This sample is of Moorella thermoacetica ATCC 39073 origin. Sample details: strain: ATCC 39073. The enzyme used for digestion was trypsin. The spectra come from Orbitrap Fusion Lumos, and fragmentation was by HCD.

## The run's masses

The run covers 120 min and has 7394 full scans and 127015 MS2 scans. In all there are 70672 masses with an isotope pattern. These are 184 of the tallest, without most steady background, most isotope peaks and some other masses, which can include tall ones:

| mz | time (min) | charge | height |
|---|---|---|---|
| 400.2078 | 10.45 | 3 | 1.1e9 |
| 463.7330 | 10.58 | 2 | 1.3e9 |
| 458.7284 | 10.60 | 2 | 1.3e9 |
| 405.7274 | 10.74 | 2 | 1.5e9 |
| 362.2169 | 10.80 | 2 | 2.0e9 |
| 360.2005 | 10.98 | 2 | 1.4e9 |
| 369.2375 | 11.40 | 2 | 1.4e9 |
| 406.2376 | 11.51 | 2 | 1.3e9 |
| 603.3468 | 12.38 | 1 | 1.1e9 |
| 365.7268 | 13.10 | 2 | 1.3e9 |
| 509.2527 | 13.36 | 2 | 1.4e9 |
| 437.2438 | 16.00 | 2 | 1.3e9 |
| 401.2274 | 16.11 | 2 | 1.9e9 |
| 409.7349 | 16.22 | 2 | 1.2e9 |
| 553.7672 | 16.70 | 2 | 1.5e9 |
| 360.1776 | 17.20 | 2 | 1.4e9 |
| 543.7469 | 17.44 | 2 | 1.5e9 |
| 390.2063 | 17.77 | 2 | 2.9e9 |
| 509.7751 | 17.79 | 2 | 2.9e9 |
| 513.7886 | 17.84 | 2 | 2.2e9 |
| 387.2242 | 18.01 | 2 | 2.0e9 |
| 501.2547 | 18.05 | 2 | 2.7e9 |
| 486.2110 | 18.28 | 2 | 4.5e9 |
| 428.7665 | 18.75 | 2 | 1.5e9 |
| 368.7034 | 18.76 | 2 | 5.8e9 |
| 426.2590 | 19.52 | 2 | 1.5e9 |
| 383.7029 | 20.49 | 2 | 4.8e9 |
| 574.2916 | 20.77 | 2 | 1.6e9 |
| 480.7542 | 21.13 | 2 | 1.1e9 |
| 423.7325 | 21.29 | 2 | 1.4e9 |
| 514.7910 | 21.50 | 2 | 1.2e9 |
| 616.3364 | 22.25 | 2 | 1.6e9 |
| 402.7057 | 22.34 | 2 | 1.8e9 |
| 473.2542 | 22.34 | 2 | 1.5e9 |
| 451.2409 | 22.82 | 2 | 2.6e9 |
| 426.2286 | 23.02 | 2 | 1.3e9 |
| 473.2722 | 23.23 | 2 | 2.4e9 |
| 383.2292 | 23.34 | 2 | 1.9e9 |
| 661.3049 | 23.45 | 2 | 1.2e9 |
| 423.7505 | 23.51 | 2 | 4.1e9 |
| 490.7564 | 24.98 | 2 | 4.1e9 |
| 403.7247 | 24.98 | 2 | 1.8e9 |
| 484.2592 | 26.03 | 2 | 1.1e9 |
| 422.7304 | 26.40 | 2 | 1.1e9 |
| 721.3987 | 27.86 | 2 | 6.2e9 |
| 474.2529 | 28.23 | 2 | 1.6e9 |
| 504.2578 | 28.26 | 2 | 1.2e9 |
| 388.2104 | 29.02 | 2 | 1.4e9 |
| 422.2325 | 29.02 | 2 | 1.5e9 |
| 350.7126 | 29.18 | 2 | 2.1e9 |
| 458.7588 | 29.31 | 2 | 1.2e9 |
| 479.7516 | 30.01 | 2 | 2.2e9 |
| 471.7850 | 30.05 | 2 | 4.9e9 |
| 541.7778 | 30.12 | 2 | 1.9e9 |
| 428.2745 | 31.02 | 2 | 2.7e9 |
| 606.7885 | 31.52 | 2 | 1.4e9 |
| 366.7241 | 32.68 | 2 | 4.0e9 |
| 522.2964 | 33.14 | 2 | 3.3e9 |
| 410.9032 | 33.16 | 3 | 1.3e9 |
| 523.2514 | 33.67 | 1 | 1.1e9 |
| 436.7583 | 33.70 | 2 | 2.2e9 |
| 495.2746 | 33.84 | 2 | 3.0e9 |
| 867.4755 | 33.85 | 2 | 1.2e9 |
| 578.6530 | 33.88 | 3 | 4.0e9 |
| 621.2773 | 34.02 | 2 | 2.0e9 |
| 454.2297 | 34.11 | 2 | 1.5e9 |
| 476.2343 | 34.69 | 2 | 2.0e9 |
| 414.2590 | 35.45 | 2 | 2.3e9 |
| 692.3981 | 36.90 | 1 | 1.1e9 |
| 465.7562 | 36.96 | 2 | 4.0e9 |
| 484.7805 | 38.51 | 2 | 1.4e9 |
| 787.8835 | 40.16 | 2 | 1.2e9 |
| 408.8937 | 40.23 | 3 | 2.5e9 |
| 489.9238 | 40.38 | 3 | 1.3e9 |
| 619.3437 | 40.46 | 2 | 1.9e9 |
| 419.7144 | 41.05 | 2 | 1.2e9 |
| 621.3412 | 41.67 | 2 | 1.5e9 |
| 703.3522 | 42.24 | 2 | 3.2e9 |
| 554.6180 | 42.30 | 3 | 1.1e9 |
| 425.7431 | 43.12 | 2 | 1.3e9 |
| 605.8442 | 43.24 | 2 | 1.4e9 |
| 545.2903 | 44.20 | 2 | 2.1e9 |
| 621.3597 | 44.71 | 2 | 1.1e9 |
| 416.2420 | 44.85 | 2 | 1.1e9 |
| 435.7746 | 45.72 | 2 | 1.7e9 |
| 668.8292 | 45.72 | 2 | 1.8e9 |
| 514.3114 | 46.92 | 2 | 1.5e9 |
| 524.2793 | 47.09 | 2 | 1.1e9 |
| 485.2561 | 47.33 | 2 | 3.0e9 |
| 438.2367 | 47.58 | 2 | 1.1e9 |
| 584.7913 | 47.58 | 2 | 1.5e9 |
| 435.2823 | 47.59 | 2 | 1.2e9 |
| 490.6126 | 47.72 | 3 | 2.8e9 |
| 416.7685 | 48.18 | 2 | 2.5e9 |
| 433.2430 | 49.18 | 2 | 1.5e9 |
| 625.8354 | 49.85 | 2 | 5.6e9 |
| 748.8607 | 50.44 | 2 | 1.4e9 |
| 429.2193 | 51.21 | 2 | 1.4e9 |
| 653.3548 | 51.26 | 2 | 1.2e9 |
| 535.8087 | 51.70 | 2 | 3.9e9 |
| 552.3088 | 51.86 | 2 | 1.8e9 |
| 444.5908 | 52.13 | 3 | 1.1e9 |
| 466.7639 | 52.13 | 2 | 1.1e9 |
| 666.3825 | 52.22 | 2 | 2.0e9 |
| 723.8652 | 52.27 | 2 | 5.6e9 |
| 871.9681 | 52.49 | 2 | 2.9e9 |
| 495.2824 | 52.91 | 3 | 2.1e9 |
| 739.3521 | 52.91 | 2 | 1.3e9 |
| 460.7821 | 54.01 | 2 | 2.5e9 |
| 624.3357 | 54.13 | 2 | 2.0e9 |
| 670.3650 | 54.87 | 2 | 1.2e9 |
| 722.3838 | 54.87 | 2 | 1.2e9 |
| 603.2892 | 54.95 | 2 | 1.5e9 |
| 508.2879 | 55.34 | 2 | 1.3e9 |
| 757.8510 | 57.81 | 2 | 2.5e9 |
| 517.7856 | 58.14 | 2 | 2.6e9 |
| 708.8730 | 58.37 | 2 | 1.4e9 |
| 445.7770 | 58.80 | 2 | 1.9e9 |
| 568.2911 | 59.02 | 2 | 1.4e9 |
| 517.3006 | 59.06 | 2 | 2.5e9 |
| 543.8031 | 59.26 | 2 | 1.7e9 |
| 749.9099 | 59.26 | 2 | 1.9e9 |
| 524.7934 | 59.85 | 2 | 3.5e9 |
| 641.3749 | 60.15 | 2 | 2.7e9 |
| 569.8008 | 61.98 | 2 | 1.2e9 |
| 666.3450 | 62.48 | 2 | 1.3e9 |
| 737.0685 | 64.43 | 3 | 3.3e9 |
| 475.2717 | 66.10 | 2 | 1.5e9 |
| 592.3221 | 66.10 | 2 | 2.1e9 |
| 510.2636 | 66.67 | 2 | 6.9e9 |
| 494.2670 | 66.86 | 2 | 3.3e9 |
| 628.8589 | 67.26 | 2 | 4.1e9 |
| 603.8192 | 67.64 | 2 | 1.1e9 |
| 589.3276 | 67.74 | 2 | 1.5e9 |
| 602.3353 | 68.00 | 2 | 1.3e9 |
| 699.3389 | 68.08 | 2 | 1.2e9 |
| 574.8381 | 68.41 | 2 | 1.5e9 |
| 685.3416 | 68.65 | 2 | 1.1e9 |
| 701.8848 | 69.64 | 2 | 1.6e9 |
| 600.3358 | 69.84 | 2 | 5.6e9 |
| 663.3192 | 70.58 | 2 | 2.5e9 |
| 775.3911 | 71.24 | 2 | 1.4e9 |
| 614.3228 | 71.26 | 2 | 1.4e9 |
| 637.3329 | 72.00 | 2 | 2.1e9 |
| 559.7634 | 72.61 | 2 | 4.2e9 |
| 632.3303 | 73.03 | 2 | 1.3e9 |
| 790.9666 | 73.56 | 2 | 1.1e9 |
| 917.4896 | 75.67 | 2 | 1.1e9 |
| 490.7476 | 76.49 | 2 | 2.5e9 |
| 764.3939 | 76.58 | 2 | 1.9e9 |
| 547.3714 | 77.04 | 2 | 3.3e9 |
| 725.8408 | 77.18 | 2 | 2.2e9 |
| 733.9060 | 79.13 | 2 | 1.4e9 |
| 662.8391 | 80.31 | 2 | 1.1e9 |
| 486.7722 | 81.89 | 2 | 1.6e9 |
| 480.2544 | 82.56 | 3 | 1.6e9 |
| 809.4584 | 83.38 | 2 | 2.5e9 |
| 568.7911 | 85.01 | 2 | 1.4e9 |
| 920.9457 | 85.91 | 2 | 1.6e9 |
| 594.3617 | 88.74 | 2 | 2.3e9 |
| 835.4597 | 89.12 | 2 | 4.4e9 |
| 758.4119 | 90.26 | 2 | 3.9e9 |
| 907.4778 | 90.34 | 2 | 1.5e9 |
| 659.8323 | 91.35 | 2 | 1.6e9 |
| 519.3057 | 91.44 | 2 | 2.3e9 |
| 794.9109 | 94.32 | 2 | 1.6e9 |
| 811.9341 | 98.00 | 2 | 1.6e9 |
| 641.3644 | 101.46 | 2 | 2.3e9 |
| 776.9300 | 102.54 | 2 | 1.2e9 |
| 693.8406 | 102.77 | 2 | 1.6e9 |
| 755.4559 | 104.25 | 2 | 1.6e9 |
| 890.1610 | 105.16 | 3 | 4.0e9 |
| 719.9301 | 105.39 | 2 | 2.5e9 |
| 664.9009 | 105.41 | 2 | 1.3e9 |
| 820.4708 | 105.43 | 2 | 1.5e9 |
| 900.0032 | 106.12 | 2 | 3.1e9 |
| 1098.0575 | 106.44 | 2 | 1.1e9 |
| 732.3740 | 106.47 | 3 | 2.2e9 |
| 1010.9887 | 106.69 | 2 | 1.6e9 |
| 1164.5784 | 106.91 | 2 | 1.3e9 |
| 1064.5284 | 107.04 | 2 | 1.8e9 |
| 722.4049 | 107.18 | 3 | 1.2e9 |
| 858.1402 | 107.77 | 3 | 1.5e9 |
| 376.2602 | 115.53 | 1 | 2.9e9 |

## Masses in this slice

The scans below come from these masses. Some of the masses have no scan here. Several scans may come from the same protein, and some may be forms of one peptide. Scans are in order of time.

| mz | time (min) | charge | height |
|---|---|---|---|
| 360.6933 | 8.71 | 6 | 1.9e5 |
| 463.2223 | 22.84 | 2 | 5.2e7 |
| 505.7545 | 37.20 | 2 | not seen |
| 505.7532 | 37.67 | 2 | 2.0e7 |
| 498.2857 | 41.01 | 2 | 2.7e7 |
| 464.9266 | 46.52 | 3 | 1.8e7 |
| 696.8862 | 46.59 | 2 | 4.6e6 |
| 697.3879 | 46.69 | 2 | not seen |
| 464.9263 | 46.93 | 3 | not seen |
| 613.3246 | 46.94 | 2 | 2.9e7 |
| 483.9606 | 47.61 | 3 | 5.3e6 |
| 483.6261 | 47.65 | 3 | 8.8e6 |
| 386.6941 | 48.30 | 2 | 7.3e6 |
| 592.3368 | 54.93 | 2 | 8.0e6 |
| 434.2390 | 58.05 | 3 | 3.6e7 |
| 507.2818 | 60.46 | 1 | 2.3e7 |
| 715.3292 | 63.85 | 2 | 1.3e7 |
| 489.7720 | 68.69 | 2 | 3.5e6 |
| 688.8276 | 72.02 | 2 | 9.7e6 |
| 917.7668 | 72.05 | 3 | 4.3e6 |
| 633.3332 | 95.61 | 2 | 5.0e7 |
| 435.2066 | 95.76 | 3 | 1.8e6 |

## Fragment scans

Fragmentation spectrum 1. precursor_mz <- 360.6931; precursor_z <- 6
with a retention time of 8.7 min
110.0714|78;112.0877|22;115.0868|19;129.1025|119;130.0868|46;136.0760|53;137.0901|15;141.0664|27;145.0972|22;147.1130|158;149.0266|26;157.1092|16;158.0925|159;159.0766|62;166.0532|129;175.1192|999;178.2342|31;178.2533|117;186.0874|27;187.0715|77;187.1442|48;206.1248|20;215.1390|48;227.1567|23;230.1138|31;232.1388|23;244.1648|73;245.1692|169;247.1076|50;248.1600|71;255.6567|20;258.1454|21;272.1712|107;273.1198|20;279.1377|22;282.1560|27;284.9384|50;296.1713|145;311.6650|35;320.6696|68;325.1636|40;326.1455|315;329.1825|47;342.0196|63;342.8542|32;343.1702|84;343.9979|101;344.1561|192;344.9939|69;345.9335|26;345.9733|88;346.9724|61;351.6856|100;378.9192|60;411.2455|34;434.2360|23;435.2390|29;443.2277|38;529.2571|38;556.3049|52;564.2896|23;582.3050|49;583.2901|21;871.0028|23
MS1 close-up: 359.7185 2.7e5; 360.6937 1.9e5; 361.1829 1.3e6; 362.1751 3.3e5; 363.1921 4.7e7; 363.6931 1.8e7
Suggested sequence: no reliable match

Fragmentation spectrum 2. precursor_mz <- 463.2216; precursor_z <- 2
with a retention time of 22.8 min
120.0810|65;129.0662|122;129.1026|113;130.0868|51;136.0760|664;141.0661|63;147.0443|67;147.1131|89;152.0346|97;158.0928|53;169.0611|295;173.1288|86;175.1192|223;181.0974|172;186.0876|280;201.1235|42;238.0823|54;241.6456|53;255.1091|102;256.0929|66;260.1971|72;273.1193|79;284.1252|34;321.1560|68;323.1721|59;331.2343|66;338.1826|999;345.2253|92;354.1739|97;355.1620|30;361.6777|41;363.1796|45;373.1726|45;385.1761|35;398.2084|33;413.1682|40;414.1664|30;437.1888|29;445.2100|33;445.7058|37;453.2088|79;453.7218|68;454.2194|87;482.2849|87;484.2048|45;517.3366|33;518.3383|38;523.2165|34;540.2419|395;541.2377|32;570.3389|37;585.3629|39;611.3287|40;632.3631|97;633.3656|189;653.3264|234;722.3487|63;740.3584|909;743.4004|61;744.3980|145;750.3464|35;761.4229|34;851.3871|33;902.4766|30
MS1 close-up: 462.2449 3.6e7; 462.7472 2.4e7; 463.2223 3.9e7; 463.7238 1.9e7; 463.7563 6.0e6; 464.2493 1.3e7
Suggested sequence: GQSLSDYR [0.99]
Source protein: Polysaccharide deacetylase (Moth_1858, Q2RHD1)
Labelled peaks: 338.1826 -> y2, 740.3584 -> y6, 136.0760 -> Imm-Y, 540.2419 -> y4, 169.0611 -> b2-NH3, 186.0876 -> b2, 653.3264 -> y5, 175.1192 -> y1, 255.1091 -> b3-H2O, 454.2194 -> precursor-H2O++, 173.1288 -> internal SL-CO, 273.1193 -> b3, 453.2088 -> y3, 321.1560 -> y2-NH3, 256.0929 -> b3-NH3, 722.3487 -> y6-H2O, 158.0928 -> a2, 201.1235 -> internal SL, 361.6777 -> y6-H2O++, 523.2165 -> y4-NH3, 851.3871 -> y7-NH3

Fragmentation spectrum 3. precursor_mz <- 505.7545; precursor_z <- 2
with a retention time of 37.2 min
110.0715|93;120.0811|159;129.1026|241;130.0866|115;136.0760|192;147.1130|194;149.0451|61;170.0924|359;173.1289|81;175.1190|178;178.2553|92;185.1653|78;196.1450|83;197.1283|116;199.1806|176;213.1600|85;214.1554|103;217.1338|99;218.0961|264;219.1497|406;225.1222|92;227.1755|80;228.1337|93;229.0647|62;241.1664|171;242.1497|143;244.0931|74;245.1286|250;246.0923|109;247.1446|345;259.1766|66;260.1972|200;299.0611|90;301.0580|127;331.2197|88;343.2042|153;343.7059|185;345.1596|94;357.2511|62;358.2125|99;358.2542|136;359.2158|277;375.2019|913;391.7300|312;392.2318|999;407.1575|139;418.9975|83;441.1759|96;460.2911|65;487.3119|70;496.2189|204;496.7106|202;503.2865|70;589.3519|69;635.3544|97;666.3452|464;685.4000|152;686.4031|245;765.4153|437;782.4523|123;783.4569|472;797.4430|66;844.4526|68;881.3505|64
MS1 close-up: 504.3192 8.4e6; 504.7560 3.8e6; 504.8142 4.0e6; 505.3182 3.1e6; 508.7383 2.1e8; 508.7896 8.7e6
Suggested sequence: NMVYQDLK [0.99]
Source protein: Polysaccharide deacetylase (Moth_1858, Q2RHD1)
Labelled peaks: 666.3452 -> y5, 765.4153 -> y6, 218.0961 -> a2, 129.1026 -> y1-H2O, 260.1972 -> y2, 147.1130 -> y1, 136.0760 -> Imm-Y, 130.0866 -> y1-NH3, 246.0923 -> b2, 345.1596 -> b3, 503.2865 -> y4, 229.0647 -> b2-NH3

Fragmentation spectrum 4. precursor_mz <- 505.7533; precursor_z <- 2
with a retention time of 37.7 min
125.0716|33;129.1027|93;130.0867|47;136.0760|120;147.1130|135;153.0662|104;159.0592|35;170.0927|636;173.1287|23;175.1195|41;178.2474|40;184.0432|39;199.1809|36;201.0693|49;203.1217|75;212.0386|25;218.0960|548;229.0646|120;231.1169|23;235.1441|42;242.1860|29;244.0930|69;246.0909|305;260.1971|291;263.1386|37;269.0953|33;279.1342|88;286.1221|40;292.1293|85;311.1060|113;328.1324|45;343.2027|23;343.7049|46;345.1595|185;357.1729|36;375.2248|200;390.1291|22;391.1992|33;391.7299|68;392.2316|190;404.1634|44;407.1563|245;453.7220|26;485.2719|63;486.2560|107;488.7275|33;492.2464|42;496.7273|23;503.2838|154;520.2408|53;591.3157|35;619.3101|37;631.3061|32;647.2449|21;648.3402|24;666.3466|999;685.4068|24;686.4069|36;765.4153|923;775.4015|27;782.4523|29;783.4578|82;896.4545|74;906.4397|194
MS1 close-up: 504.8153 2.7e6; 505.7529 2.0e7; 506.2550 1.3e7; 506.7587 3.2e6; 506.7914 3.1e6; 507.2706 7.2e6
Same precursor as scan 3 and at about the same time. The peaks in common include that scan's b2, b3, y1, y2, y4, y5 and y6.
Suggested sequence: NMVYQDLK [0.99]
Source protein: Polysaccharide deacetylase (Moth_1858, Q2RHD1)
Labelled peaks: 666.3466 -> y5, 765.4153 -> y6, 218.0960 -> a2, 246.0909 -> b2, 260.1971 -> y2, 407.1563 -> internal YQD, 375.2248 -> y3, 345.1595 -> b3, 503.2838 -> y4, 147.1130 -> y1, 136.0760 -> Imm-Y, 229.0646 -> b2-NH3, 486.2560 -> y4-NH3, 129.1027 -> y1-H2O, 292.1293 -> internal YQ, 203.1217 -> internal MV-CO, 896.4545 -> y7, 244.0930 -> internal QD, 485.2719 -> y4-H2O, 520.2408 -> internal YQDL, 130.0867 -> y1-NH3, 328.1324 -> b3-NH3, 235.1441 -> internal VY-CO, 263.1386 -> internal VY, 391.1992 -> internal VYQ, 242.1860 -> y2-H2O, 648.3402 -> y5-H2O, 231.1169 -> internal MV

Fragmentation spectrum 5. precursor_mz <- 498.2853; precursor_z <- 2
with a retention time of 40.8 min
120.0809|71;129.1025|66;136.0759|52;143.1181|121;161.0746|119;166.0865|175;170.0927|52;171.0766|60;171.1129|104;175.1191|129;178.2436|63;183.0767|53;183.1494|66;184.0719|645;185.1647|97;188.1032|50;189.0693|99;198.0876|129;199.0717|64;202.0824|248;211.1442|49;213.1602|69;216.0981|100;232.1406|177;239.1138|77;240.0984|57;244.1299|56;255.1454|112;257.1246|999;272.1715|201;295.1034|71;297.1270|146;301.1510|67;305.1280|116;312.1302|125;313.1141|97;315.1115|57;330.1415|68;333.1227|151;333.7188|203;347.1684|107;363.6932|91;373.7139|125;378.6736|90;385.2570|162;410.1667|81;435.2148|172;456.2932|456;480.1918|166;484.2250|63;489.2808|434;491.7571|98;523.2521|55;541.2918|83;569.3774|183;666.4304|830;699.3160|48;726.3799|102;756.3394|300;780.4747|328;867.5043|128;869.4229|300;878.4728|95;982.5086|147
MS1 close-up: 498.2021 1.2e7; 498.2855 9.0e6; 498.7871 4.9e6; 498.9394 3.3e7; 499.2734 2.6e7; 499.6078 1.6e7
Suggested sequence: QSNPLALPR [0.99]
Source protein: Polysaccharide deacetylase (Moth_1858, Q2RHD1)
Labelled peaks: 666.4304 -> y6, 456.2932 -> y4, 489.2808 -> precursor-H2O++, 780.4747 -> y7, 333.7188 -> y6++, 272.1715 -> y2, 569.3774 -> y5, 385.2570 -> y3, 175.1191 -> y1, 198.0876 -> b2-H2O, 867.5043 -> y8, 312.1302 -> b3-H2O, 255.1454 -> y2-NH3, 216.0981 -> b2, 313.1141 -> b3-NH3, 410.1667 -> b4-NH3, 330.1415 -> b3, 199.0717 -> b2-NH3, 523.2521 -> b5-NH3, 188.1032 -> a2

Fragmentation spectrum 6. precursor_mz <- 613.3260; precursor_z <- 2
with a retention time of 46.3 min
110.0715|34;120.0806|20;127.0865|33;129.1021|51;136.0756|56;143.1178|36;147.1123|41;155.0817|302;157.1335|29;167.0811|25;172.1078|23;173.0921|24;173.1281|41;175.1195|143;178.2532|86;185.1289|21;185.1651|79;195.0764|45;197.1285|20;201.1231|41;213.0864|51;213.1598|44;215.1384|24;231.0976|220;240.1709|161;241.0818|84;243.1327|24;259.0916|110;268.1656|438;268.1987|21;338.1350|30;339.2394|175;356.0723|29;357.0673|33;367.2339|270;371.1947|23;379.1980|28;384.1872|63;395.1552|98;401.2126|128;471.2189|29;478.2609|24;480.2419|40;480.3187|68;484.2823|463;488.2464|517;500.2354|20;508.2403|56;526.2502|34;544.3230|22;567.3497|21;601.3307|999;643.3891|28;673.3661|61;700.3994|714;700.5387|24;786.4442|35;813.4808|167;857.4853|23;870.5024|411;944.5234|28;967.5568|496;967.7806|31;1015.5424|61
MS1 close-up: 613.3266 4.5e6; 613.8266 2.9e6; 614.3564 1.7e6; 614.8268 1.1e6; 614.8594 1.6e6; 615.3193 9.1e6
Suggested sequence: EEPGLVISPER [0.99]
Source protein: Polysaccharide deacetylase (Moth_1858, Q2RHD1)
Labelled peaks: 601.3307 -> y5, 700.3994 -> y6, 488.2464 -> y4, 967.5568 -> y9, 484.2823 -> y9++, 268.1656 -> internal PGL, 870.5024 -> y8, 155.0817 -> internal PG, 367.2339 -> internal PGLV, 231.0976 -> a2, 813.4808 -> y7, 175.1195 -> y1, 401.2126 -> y3, 259.0916 -> b2, 395.1552 -> b4-H2O, 241.0818 -> b2-H2O, 185.1651 -> internal LV-CO, 480.3187 -> internal PGLVI, 384.1872 -> y3-NH3, 508.2403 -> b5-H2O, 213.1598 -> internal LV, 173.1281 -> internal IS-CO, 201.1231 -> internal IS, 526.2502 -> b5, 127.0865 -> internal PG-CO, 338.1350 -> b3-H2O, 471.2189 -> y4-NH3, 567.3497 -> internal PGLVIS

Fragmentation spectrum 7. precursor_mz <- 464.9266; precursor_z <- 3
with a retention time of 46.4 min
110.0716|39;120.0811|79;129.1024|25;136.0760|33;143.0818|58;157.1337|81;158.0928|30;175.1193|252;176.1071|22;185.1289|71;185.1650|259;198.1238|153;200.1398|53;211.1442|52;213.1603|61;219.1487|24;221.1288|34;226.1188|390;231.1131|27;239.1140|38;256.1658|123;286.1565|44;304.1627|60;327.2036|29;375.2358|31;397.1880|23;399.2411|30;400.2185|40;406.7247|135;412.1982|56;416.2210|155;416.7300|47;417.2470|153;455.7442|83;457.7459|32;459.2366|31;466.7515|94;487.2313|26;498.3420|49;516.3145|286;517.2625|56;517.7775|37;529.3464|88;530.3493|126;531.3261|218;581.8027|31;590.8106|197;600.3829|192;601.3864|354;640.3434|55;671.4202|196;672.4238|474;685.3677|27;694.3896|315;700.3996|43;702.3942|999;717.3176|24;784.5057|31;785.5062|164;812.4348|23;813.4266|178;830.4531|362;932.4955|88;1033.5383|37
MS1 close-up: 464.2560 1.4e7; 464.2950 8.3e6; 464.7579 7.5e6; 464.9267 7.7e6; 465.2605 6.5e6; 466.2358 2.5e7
Suggested sequence: IVFTTHYGVVTR [0.99]
Source protein: Polysaccharide deacetylase (Moth_1858, Q2RHD1)
Labelled peaks: 694.3896 -> y6, 185.1650 -> a2, 175.1193 -> y1, 531.3261 -> y5, 590.8106 -> y10++, 466.7515 -> y8++, 932.4955 -> y8, 120.0811 -> Imm-F, 213.1603 -> b2, 640.3434 -> y11++, 110.0716 -> Imm-H, 1033.5383 -> y9, 136.0760 -> Imm-Y, 457.7459 -> y8-H2O++, 375.2358 -> y3, 581.8027 -> y10-H2O++, 158.0928 -> y1-NH3, 487.2313 -> internal FTTH
Probably co-isolated: AALAAIQIR/2 at m/z 463.79, with 143.0818 -> b2, 256.1658 -> b3, 327.2036 -> b4, 529.3464 -> y4, 600.3829 -> y5, 671.4202 -> y6, 784.5057 -> y7

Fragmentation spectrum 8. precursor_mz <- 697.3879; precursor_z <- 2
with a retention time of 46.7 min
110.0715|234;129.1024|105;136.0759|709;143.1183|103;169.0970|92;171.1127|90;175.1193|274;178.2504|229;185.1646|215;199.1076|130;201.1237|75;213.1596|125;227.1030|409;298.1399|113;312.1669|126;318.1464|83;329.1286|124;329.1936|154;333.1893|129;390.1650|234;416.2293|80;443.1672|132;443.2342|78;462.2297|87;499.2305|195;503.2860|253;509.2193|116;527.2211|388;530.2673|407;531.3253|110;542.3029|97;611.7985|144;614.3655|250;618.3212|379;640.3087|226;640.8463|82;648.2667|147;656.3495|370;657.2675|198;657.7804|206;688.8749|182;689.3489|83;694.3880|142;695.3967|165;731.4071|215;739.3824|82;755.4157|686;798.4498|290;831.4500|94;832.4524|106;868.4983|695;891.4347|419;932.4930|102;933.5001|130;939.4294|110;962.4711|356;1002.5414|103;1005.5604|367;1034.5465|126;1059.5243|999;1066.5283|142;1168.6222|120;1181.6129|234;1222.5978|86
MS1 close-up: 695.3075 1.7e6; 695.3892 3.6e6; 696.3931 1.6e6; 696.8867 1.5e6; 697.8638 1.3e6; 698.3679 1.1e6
Suggested sequence: IVFTTHYGVVTR with an M+1 precursor [0.80]
Source protein: Polysaccharide deacetylase (Moth_1858, Q2RHD1), if the peptide is right
Labelled peaks: 136.0759 -> Imm-Y, 175.1193 -> y1, 110.0715 -> Imm-H, 185.1646 -> a2, 695.3967 -> y6 isotope, 694.3880 -> y6, 933.5001 -> y8 isotope, 213.1596 -> b2, 531.3253 -> y5, 832.4524 -> y7 isotope, 932.4930 -> y8, 831.4500 -> y7, 416.2293 -> y7++

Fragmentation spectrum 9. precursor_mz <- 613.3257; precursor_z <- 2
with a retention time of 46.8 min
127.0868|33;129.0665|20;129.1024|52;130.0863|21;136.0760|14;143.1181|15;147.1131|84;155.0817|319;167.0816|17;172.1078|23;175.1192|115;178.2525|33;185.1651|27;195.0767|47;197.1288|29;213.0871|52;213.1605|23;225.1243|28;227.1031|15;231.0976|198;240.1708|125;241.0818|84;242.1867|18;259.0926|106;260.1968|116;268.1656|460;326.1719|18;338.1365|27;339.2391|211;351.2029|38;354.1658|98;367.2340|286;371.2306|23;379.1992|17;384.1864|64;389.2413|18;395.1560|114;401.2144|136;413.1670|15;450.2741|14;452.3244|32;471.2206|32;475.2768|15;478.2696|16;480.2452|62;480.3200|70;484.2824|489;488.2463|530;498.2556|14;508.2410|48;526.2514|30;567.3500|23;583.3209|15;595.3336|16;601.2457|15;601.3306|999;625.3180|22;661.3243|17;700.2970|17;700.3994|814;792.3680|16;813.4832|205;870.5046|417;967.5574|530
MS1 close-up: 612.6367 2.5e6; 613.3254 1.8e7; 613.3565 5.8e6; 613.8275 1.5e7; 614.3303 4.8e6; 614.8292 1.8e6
The same precursor as scan 6 and at about the same time. The peaks in common include scan 6's y3, y4, y5, y6, y7, y8, y9 and y9++.
Suggested sequence: EEPGLVISPER [0.99]
Source protein: Polysaccharide deacetylase (Moth_1858, Q2RHD1)
Labelled peaks: 601.3306 -> y5, 700.3994 -> y6, 488.2463 -> y4, 967.5574 -> y9, 484.2824 -> y9++, 268.1656 -> internal PGL, 870.5046 -> y8, 155.0817 -> internal PG, 367.2340 -> internal PGLV, 813.4832 -> y7, 231.0976 -> a2, 401.2144 -> y3, 175.1192 -> y1, 395.1560 -> b4-H2O, 259.0926 -> b2, 241.0818 -> b2-H2O, 480.3200 -> internal PGLVI, 384.1864 -> y3-NH3, 508.2410 -> b5-H2O, 127.0868 -> internal PG-CO, 471.2206 -> y4-NH3, 526.2514 -> b5, 338.1365 -> b3-H2O, 185.1651 -> internal LV-CO, 567.3500 -> internal PGLVIS, 213.1605 -> internal LV, 625.3180 -> b6, 413.1670 -> b4, 583.3209 -> y5-H2O, 475.2768 -> y9-H2O++, 227.1031 -> internal EP, 498.2556 -> a5

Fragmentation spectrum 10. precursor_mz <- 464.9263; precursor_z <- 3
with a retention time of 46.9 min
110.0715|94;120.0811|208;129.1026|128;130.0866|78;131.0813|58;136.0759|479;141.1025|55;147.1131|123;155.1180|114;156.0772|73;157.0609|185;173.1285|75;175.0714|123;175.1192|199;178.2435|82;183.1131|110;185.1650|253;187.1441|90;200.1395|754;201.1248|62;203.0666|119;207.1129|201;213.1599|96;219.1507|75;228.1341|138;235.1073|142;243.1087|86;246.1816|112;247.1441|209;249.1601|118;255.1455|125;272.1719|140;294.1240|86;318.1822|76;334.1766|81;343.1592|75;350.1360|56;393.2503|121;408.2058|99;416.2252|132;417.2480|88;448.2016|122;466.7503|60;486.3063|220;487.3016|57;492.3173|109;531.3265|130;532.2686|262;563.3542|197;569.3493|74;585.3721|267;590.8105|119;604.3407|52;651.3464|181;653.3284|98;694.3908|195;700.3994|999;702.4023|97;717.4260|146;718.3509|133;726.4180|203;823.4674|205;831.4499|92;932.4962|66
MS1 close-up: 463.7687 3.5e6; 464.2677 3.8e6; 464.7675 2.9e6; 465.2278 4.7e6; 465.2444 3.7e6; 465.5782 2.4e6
The same precursor as scan 7. The peaks in common include that scan's b2, y1, y5, y6, y8, y8++ and y10++.
Suggested sequence: IVFTTHYGVVTR [0.99]
Source protein: Polysaccharide deacetylase (Moth_1858, Q2RHD1)
Labelled peaks: 136.0759 -> Imm-Y, 185.1650 -> a2, 120.0811 -> Imm-F, 175.1192 -> y1, 694.3908 -> y6, 416.2252 -> y7++, 531.3265 -> y5, 590.8105 -> y10++, 213.1599 -> b2, 110.0715 -> Imm-H, 831.4499 -> y7, 932.4962 -> y8, 466.7503 -> y8++
Probably co-isolated: NIDVTIPR/2 at m/z 464.27, with 228.1341 -> b2, 272.1719 -> y2, 343.1592 -> b3, 486.3063 -> y4, 585.3721 -> y5, 700.3994 -> y6

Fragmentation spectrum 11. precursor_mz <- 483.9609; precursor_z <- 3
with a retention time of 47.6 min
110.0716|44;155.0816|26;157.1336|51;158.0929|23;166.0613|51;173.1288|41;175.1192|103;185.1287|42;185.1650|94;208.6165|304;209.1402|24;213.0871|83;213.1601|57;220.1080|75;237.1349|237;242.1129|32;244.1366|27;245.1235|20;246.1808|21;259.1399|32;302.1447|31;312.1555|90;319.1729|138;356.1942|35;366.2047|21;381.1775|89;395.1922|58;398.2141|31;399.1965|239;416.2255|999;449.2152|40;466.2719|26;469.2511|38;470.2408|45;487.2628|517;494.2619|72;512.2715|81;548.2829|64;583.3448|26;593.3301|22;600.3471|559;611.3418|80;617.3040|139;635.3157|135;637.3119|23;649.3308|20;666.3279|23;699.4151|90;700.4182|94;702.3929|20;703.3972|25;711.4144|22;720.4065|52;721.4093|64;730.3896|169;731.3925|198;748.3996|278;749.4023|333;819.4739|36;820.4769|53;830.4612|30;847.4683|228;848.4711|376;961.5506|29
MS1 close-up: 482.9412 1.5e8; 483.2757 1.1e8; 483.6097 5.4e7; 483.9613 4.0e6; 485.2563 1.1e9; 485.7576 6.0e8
Suggested sequence: no peptide assigned

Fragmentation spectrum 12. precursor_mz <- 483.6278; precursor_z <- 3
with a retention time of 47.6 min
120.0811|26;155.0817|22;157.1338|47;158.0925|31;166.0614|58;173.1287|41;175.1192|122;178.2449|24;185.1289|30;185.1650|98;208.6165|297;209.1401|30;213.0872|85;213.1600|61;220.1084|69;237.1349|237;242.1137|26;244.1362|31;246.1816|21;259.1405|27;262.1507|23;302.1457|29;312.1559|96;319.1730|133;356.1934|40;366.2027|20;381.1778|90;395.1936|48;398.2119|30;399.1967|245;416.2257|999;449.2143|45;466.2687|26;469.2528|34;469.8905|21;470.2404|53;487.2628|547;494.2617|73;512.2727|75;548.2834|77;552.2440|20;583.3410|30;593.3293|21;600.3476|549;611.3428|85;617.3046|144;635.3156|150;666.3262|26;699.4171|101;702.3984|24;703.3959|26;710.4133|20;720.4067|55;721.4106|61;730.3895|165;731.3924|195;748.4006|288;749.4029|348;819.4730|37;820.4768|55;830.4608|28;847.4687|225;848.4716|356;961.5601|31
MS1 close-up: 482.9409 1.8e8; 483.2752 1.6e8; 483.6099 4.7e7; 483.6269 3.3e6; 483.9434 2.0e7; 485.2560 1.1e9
Suggested sequence: none found
A peptide near this m/z would explain some peaks: VHPDVSLVIAPGSR/3 at m/z 482.94, with 175.1192 -> y1, 237.1349 -> b2, 262.1507 -> y2, 319.1730 -> y3, 416.2257 -> y4, 449.2143 -> b4, 487.2628 -> y5, 548.2834 -> b5, 600.3476 -> y6, 635.3156 -> b6, 699.4171 -> y7, 748.4006 -> b7, 847.4687 -> b8

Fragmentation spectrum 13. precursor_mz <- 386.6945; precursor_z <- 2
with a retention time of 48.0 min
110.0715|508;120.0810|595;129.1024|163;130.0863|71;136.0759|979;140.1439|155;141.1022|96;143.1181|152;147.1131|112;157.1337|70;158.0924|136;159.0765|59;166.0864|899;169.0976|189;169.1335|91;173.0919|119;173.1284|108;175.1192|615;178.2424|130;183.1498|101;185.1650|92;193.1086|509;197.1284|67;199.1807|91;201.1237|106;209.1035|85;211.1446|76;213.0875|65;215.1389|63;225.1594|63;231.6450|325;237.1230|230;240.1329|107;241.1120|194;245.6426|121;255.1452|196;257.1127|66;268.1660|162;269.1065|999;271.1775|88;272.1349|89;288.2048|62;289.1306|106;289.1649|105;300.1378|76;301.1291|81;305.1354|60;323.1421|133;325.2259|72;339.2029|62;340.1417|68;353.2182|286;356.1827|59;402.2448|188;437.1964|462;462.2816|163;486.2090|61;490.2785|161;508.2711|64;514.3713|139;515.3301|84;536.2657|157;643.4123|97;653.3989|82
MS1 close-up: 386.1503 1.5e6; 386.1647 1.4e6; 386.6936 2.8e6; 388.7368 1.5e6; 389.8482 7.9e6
Suggested sequence: HMPAVAF [0.85]
Source protein: Polysaccharide deacetylase (Moth_1858, Q2RHD1)
Labelled peaks: 269.1065 -> b2, 166.0864 -> y1, 120.0810 -> Imm-F, 110.0715 -> Imm-H, 437.1964 -> b4, 237.1230 -> y2, 241.1120 -> a2, 268.1660 -> internal PAV, 536.2657 -> b5, 300.1378 -> internal MPA, 508.2711 -> a5, 339.2029 -> internal PAVA

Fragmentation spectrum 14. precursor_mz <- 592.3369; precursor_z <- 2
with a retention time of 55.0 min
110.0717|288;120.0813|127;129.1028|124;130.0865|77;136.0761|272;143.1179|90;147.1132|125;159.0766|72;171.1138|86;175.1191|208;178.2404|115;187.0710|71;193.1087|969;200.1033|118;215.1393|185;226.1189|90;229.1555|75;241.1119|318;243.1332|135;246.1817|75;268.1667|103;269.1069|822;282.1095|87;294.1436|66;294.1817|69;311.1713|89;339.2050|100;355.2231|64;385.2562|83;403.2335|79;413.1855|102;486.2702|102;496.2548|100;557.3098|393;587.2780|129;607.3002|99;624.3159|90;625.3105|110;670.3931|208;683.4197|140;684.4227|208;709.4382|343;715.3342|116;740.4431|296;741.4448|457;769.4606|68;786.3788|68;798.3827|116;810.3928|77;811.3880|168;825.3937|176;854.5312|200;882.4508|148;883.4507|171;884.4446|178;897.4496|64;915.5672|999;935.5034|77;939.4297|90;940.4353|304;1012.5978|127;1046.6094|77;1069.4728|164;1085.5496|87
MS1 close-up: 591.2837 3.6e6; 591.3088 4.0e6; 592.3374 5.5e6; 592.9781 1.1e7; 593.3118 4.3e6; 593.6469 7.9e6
Suggested sequence: HMPAVAFAIVK [0.99]
Source protein: Polysaccharide deacetylase (Moth_1858, Q2RHD1)
Labelled peaks: 915.5672 -> y9, 269.1069 -> b2, 557.3098 -> internal PAVAFA, 241.1119 -> a2, 110.0717 -> Imm-H, 120.0813 -> Imm-F, 147.1132 -> y1, 129.1028 -> y1-H2O, 268.1667 -> internal PAV, 486.2702 -> internal PAVAF, 339.2050 -> internal PAVA, 607.3002 -> b6, 403.2335 -> internal AFAI, 130.0865 -> y1-NH3, 1046.6094 -> y10, 246.1817 -> y2, 229.1555 -> y2-NH3

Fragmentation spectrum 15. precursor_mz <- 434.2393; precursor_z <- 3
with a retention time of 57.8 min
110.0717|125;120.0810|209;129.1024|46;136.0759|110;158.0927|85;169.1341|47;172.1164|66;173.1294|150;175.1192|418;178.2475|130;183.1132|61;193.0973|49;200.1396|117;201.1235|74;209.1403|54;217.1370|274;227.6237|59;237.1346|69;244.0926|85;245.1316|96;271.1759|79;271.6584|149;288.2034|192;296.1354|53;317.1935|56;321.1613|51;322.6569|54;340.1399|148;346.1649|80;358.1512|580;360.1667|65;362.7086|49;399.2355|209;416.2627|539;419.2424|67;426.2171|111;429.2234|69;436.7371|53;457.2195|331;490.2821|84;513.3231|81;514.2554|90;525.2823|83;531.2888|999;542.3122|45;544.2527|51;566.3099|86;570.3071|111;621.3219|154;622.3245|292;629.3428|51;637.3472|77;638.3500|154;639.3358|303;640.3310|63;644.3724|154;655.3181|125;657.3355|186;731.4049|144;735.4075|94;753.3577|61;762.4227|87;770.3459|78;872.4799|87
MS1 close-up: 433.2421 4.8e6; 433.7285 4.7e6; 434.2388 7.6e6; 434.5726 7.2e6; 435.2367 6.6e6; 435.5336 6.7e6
Suggested sequence: GYHVISLDQLR [0.99]
Source protein: Polysaccharide deacetylase (Moth_1858, Q2RHD1)
Labelled peaks: 531.2888 -> y4, 358.1512 -> b3, 416.2627 -> y3, 175.1192 -> y1, 457.2195 -> b4, 399.2355 -> y3-NH3, 288.2034 -> y2, 657.3355 -> b6, 644.3724 -> y5, 173.1294 -> internal IS-CO, 340.1399 -> b3-H2O, 731.4049 -> y6, 110.0717 -> Imm-H, 570.3071 -> b5, 136.0759 -> Imm-Y, 158.0927 -> y1-NH3, 244.0926 -> internal DQ, 271.1759 -> y2-NH3, 201.1235 -> internal IS, 429.2234 -> a4, 237.1346 -> internal HV, 183.1132 -> internal IS-H2O, 209.1403 -> internal HV-CO, 629.3428 -> a6, 193.0973 -> a2, 542.3122 -> a5

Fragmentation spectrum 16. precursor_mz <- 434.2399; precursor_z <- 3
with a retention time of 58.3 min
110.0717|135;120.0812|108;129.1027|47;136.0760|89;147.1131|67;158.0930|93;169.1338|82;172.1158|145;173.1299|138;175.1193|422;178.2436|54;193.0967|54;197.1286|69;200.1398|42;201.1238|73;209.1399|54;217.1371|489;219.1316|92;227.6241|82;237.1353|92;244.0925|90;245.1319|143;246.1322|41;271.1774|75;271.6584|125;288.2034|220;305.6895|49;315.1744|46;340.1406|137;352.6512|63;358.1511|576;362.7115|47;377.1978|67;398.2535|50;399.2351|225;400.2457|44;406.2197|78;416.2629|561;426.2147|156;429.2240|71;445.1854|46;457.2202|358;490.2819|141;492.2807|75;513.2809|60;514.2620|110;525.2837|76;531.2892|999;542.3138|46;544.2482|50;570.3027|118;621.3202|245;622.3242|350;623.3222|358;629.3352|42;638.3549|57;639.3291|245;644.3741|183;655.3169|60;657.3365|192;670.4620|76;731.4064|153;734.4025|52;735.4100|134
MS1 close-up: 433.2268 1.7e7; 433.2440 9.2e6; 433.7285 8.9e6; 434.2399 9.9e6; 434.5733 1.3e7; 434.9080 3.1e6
Same precursor as scan 15 and at about the same time. Recurring here: scan 15's b5, b6, y1, y2, y3, y4, y5 and y6.
Suggested sequence: GYHVISLDQLR [0.99]
Source protein: Polysaccharide deacetylase (Moth_1858, Q2RHD1)
Labelled peaks: 531.2892 -> y4, 358.1511 -> b3, 416.2629 -> y3, 175.1193 -> y1, 457.2202 -> b4, 639.3291 -> b6-H2O, 399.2351 -> y3-NH3, 288.2034 -> y2, 657.3365 -> b6, 644.3741 -> y5, 731.4064 -> y6, 173.1299 -> internal IS-CO, 340.1406 -> b3-H2O, 110.0717 -> Imm-H, 570.3027 -> b5, 514.2620 -> y4-NH3, 158.0930 -> y1-NH3, 237.1353 -> internal HV, 244.0925 -> internal DQ, 136.0760 -> Imm-Y, 271.1774 -> y2-NH3, 201.1238 -> internal IS, 429.2240 -> a4, 513.2809 -> y4-H2O, 209.1399 -> internal HV-CO, 193.0967 -> a2, 398.2535 -> y3-H2O
Probably co-isolated: MLMLMAR/2 at m/z 433.23, with 245.1319 -> b2, 377.1978 -> y3, 490.2819 -> y4, 621.3202 -> y5, 734.4025 -> y6

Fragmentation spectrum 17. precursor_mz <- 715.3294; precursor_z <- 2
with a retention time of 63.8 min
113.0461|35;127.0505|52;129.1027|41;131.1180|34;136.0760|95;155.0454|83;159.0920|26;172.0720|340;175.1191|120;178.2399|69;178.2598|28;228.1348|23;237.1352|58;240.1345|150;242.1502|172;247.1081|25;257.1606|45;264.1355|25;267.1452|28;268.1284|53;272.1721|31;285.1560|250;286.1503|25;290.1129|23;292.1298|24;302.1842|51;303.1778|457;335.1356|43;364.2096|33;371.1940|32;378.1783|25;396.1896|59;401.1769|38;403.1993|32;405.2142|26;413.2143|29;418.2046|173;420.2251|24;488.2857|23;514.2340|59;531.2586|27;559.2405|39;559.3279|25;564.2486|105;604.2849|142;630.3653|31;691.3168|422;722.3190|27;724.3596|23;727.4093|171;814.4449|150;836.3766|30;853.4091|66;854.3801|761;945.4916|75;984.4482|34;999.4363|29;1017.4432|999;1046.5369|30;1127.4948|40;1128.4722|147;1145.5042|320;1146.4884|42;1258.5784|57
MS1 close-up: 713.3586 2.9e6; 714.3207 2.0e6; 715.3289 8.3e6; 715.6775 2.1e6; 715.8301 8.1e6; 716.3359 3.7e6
Suggested sequence: GNLQYYSWDGAR [0.99]
Source protein: Polysaccharide deacetylase (Moth_1858, Q2RHD1)
Labelled peaks: 1017.4432 -> y8, 854.3801 -> y7, 303.1778 -> y3, 691.3168 -> y6, 172.0720 -> b2, 1145.5042 -> y9, 285.1560 -> b3, 418.2046 -> y4, 242.1502 -> internal LQ, 1128.4722 -> y9-NH3, 604.2849 -> y5, 175.1191 -> y1, 564.2486 -> y9-H2O++, 136.0760 -> Imm-Y, 155.0454 -> b2-NH3, 396.1896 -> b4-NH3, 1258.5784 -> y10, 268.1284 -> b3-NH3, 257.1606 -> a3, 401.1769 -> y4-NH3, 836.3766 -> y7-H2O, 413.2143 -> b4, 999.4363 -> y8-H2O, 267.1452 -> b3-H2O, 722.3190 -> b6-NH3, 405.2142 -> internal LQY, 159.0920 -> Imm-W, 286.1503 -> y3-NH3, 264.1355 -> internal QY-CO, 292.1298 -> internal QY, 228.1348 -> internal NL
Probably co-isolated: VHSISAEEMNTMSPAAALER/3 at m/z 715.34, with 237.1352 -> b2, 488.2857 -> y4, 724.3596 -> b7, 727.4093 -> y7, 814.4449 -> y8, 853.4091 -> b8, 984.4482 -> b9, 1046.5369 -> y10

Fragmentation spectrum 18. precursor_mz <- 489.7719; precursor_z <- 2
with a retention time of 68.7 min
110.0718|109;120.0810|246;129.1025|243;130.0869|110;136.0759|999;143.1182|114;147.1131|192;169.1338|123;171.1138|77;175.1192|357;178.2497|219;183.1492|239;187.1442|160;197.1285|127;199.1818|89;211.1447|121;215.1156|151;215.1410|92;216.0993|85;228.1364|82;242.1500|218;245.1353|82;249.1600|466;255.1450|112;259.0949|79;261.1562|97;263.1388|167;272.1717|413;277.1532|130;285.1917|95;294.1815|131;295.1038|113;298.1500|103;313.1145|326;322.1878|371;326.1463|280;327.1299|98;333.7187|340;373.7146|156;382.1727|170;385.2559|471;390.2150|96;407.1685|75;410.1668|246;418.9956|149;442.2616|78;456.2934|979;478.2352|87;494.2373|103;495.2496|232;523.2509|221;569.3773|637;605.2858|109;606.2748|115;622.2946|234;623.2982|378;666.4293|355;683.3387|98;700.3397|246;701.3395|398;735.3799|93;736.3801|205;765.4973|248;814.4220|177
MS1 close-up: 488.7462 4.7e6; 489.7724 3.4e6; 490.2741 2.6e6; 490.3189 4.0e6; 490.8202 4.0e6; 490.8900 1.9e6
Against scan 5, this peptide measures about 17.03 Da lighter. Shared peaks include scan 5's y1, y2, y3, y4, y5, y6 and y6++. Shifted by that mass: scan 5's b3 to 313.1145.
Suggested sequence: [Gln->pyro-Glu]-QSNPLALPR [0.99]
Source protein: Polysaccharide deacetylase (Moth_1858, Q2RHD1)
Labelled peaks: 456.2934 -> y4, 569.3773 -> y5, 385.2559 -> y3, 272.1717 -> y2, 175.1192 -> y1, 666.4293 -> y6, 333.7187 -> y6++, 313.1145 -> b3, 410.1668 -> b4, 523.2509 -> b5, 382.1727 -> a4, 295.1038 -> b3-H2O, 255.1450 -> y2-NH3, 285.1917 -> y5++

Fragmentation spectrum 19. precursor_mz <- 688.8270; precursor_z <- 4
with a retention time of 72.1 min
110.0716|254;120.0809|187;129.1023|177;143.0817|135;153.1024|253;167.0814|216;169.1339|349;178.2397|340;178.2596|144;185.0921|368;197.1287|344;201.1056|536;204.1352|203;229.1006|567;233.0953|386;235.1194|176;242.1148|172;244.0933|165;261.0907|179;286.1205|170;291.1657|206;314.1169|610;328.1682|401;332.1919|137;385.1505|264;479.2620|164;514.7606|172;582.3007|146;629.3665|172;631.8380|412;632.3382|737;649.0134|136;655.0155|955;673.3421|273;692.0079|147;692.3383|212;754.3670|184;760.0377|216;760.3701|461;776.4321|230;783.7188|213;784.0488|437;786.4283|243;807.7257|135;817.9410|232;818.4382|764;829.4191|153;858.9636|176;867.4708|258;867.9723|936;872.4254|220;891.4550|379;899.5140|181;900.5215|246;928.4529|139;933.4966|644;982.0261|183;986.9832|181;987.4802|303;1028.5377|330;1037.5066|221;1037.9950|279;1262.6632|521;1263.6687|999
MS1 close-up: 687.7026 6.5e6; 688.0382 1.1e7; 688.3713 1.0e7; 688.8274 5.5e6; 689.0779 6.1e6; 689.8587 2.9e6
Suggested sequence: EMAAAGFTTQSHTYNLHDFGPLASGK with an M+1 precursor [0.98]
Source protein: Polysaccharide deacetylase (Moth_1858, Q2RHD1)
Labelled peaks: 314.1169 -> b3-H2O, 760.3701 -> y14++, 784.0488 -> y22+++ isotope, 233.0953 -> a2, 891.4550 -> y9, 987.4802 -> y18++ isotope, 385.1505 -> b4-H2O, 110.0716 -> Imm-H, 776.4321 -> y8, 1037.5066 -> y19++, 872.4254 -> y16++, 760.0377 -> y21+++, 783.7188 -> y22+++, 692.3383 -> y19+++ isotope, 291.1657 -> y3, 204.1352 -> y2, 120.0809 -> Imm-F, 986.9832 -> y18++, 261.0907 -> b2, 129.1023 -> y1-H2O, 514.7606 -> y10++, 629.3665 -> y7, 692.0079 -> y19+++

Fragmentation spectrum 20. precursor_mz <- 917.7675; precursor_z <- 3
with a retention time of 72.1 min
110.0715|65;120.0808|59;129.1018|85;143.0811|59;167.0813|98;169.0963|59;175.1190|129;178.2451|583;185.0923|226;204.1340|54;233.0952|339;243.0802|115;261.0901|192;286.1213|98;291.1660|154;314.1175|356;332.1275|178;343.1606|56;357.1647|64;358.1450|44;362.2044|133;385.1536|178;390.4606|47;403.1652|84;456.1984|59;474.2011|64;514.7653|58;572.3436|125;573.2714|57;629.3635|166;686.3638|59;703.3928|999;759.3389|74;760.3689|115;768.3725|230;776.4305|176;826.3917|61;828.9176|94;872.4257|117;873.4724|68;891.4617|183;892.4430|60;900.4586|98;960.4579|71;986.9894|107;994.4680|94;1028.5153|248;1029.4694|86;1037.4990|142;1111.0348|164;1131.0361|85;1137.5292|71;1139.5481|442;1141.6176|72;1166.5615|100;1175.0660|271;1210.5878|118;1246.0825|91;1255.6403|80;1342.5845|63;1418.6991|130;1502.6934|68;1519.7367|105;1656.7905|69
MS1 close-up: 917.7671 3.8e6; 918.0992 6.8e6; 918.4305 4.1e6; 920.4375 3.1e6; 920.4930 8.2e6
Suggested sequence: EMAAAGFTTQSHTYNLHDFGPLASGK [0.99]
Source protein: Polysaccharide deacetylase (Moth_1858, Q2RHD1)
Labelled peaks: 1139.5481 -> y21++, 314.1175 -> b3-H2O, 233.0952 -> a2, 1175.0660 -> y22++, 1028.5153 -> y10, 261.0901 -> b2, 891.4617 -> y9, 332.1275 -> b3, 385.1536 -> b4-H2O, 776.4305 -> y8, 629.3635 -> y7, 1111.0348 -> y20++, 291.1660 -> y3, 1037.4990 -> y19++, 362.2044 -> y4, 1418.6991 -> y13, 572.3436 -> y6, 1210.5878 -> y23++, 872.4257 -> y16++, 760.3689 -> y14++, 243.0802 -> b2-H2O, 986.9894 -> y18++, 1519.7367 -> y14, 1166.5615 -> y22-NH3++, 828.9176 -> y15++, 1246.0825 -> y24++, 1131.0361 -> y21-NH3++, 129.1018 -> y1-H2O, 403.1652 -> b4, 1255.6403 -> y12, 1141.6176 -> y11, 1656.7905 -> y15, 110.0715 -> Imm-H, 474.2011 -> b5, 120.0808 -> Imm-F, 456.1984 -> b5-H2O, 143.0811 -> internal AA, 514.7653 -> y10++, 204.1340 -> y2

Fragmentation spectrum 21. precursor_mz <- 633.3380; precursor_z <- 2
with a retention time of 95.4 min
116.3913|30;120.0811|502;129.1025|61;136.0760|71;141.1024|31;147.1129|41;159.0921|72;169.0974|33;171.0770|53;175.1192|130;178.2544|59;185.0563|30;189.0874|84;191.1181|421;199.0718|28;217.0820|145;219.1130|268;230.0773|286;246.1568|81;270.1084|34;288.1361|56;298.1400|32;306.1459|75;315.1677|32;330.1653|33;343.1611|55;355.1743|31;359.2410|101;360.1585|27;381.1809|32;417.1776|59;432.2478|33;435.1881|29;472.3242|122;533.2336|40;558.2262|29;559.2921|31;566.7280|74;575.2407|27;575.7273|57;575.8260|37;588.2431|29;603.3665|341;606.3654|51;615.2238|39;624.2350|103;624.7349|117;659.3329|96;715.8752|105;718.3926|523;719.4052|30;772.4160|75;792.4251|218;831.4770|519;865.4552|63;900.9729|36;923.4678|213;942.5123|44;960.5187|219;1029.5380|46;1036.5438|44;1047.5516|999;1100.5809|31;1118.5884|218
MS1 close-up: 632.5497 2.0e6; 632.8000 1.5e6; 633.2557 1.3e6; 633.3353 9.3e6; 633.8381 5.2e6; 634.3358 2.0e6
Suggested sequence: FASELDMLLAR [0.90]
Source protein: Polysaccharide deacetylase (Moth_1858, Q2RHD1)
Labelled peaks: 1047.5516 -> y9, 718.3926 -> y6, 831.4770 -> y7, 120.0811 -> Imm-F, 191.1181 -> a2, 603.3665 -> y5, 219.1130 -> b2, 960.5187 -> y8, 1118.5884 -> y10, 217.0820 -> internal SE, 175.1192 -> y1, 472.3242 -> y4, 359.2410 -> y3, 189.0874 -> internal SE-CO, 246.1568 -> y2, 306.1459 -> b3, 417.1776 -> b4-H2O, 288.1361 -> b3-H2O, 1029.5380 -> y9-H2O, 942.5123 -> y8-H2O, 330.1653 -> internal SEL, 1100.5809 -> y10-H2O, 435.1881 -> b4, 199.0718 -> internal SE-H2O, 360.1585 -> internal LDM

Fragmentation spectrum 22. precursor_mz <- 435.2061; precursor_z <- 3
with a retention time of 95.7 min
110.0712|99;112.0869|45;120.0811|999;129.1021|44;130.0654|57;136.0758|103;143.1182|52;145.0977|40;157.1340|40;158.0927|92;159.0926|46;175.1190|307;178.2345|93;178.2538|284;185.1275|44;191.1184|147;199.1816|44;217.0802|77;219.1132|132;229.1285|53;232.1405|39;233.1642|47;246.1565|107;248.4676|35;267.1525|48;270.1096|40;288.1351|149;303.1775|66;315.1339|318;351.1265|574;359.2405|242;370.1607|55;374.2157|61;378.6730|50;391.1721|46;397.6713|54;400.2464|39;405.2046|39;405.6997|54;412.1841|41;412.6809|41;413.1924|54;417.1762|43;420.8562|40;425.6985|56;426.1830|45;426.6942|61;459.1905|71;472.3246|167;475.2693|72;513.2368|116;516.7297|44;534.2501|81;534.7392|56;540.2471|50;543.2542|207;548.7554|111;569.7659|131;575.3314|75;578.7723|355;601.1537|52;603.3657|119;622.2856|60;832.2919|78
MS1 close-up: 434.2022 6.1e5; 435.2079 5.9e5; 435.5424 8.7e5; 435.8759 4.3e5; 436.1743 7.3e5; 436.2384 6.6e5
Against scan 21, this peptide measures about 37.94 Da heavier. Recurring here: that scan's b2, y1, y2, y3, y4 and y5.
Suggested sequence: FASELDMLLAR, carrying a calcium ion in place of two protons (+37.947 Da) at an undetermined site [0.90]
Source protein: Polysaccharide deacetylase (Moth_1858, Q2RHD1)
Labelled peaks: 120.0811 -> Imm-F, 578.7723 -> y10++, 175.1190 -> y1, 359.2405 -> y3, 543.2542 -> y9++, 472.3246 -> y4, 288.1351 -> b3-H2O, 191.1184 -> a2, 219.1132 -> b2, 569.7659 -> y10-H2O++, 603.3657 -> y5, 246.1565 -> y2, 158.0927 -> y1-NH3, 534.2501 -> y9-H2O++, 832.2919 -> b7, 217.0802 -> internal SE, 534.7392 -> y9-NH3++, 370.1607 -> y6-NH3++, 229.1285 -> y2-NH3, 378.6730 -> y6++, 112.0869 -> Imm-R-NH3, 185.1275 -> internal LA, 417.1762 -> b4-H2O, 157.1340 -> internal LA-CO

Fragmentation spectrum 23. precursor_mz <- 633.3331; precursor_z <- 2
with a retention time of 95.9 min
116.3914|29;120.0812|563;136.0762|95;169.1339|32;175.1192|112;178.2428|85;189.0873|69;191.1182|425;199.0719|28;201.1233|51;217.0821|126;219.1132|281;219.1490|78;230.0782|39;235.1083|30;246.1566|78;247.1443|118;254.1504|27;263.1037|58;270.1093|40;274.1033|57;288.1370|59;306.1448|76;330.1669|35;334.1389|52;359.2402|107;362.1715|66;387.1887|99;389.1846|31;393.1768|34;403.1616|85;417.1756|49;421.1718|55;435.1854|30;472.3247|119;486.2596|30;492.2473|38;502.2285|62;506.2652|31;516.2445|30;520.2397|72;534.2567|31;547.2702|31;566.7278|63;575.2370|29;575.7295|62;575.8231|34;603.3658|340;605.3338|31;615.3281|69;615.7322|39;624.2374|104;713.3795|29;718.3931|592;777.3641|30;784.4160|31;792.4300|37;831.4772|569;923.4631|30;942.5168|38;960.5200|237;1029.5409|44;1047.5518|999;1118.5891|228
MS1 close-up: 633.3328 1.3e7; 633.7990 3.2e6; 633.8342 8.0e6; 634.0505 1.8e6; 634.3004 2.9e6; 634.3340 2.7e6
Same precursor as scan 21. Recurring here: scan 21's y3, y4, y5, y6, y7, y8, y9 and y10.
Suggested sequence: FASELDMLLAR [0.99]
Source protein: Polysaccharide deacetylase (Moth_1858, Q2RHD1)
Labelled peaks: 1047.5518 -> y9, 718.3931 -> y6, 831.4772 -> y7, 120.0812 -> Imm-F, 191.1182 -> a2, 603.3658 -> y5, 219.1132 -> b2, 960.5200 -> y8, 1118.5891 -> y10, 217.0821 -> internal SE, 472.3247 -> y4, 175.1192 -> y1, 359.2402 -> y3, 246.1566 -> y2, 306.1448 -> b3, 189.0873 -> internal SE-CO, 288.1370 -> b3-H2O, 417.1756 -> b4-H2O, 1029.5409 -> y9-H2O, 942.5168 -> y8-H2O, 330.1669 -> internal SEL, 435.1854 -> b4, 199.0719 -> internal SE-H2O

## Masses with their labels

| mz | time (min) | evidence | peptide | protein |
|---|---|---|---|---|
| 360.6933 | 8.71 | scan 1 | unassigned | - |
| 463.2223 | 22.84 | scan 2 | GQSLSDYR | Polysaccharide deacetylase (Q2RHD1) |
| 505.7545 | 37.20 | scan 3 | NMVYQDLK | Polysaccharide deacetylase (Q2RHD1) |
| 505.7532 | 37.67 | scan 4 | NMVYQDLK | Polysaccharide deacetylase (Q2RHD1) |
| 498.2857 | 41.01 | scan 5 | QSNPLALPR | Polysaccharide deacetylase (Q2RHD1) |
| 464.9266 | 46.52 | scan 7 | IVFTTHYGVVTR | Polysaccharide deacetylase (Q2RHD1) |
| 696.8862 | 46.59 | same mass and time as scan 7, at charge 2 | IVFTTHYGVVTR | Polysaccharide deacetylase (Q2RHD1) |
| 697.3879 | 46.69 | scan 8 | IVFTTHYGVVTR with an M+1 precursor (uncertain) | Polysaccharide deacetylase (Q2RHD1), if the peptide is right |
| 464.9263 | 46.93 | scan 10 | IVFTTHYGVVTR | Polysaccharide deacetylase (Q2RHD1) |
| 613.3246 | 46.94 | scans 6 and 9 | EEPGLVISPER | Polysaccharide deacetylase (Q2RHD1) |
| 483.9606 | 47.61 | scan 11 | unassigned | - |
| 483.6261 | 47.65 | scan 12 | unassigned | - |
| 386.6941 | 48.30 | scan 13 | HMPAVAF | Polysaccharide deacetylase (Q2RHD1) |
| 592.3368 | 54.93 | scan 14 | HMPAVAFAIVK | Polysaccharide deacetylase (Q2RHD1) |
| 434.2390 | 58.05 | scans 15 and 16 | GYHVISLDQLR | Polysaccharide deacetylase (Q2RHD1) |
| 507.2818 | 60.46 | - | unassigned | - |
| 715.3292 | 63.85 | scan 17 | GNLQYYSWDGAR | Polysaccharide deacetylase (Q2RHD1) |
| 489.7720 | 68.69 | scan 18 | [Gln->pyro-Glu]-QSNPLALPR | Polysaccharide deacetylase (Q2RHD1) |
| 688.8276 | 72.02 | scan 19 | EMAAAGFTTQSHTYNLHDFGPLASGK with an M+1 precursor | Polysaccharide deacetylase (Q2RHD1) |
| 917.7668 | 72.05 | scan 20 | EMAAAGFTTQSHTYNLHDFGPLASGK | Polysaccharide deacetylase (Q2RHD1) |
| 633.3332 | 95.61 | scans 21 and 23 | FASELDMLLAR | Polysaccharide deacetylase (Q2RHD1) |
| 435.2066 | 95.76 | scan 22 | FASELDMLLAR and a calcium ion in place of two protons (+37.947 Da), position not fixed by the fragments | Polysaccharide deacetylase (Q2RHD1) |

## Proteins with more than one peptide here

- Scans 2, 3, 4, 5, 6, 7, 9, 10, 13, 14, 15, 16, 17, 18, 19, 20, 21, 22 and 23: 11 peptides of Polysaccharide deacetylase (Moth_1858, Q2RHD1). These scans cover residues 90-122, 158-168, 175-212, 223-238 and 277-297 of its 347 residues. Scan 8 may belong here too.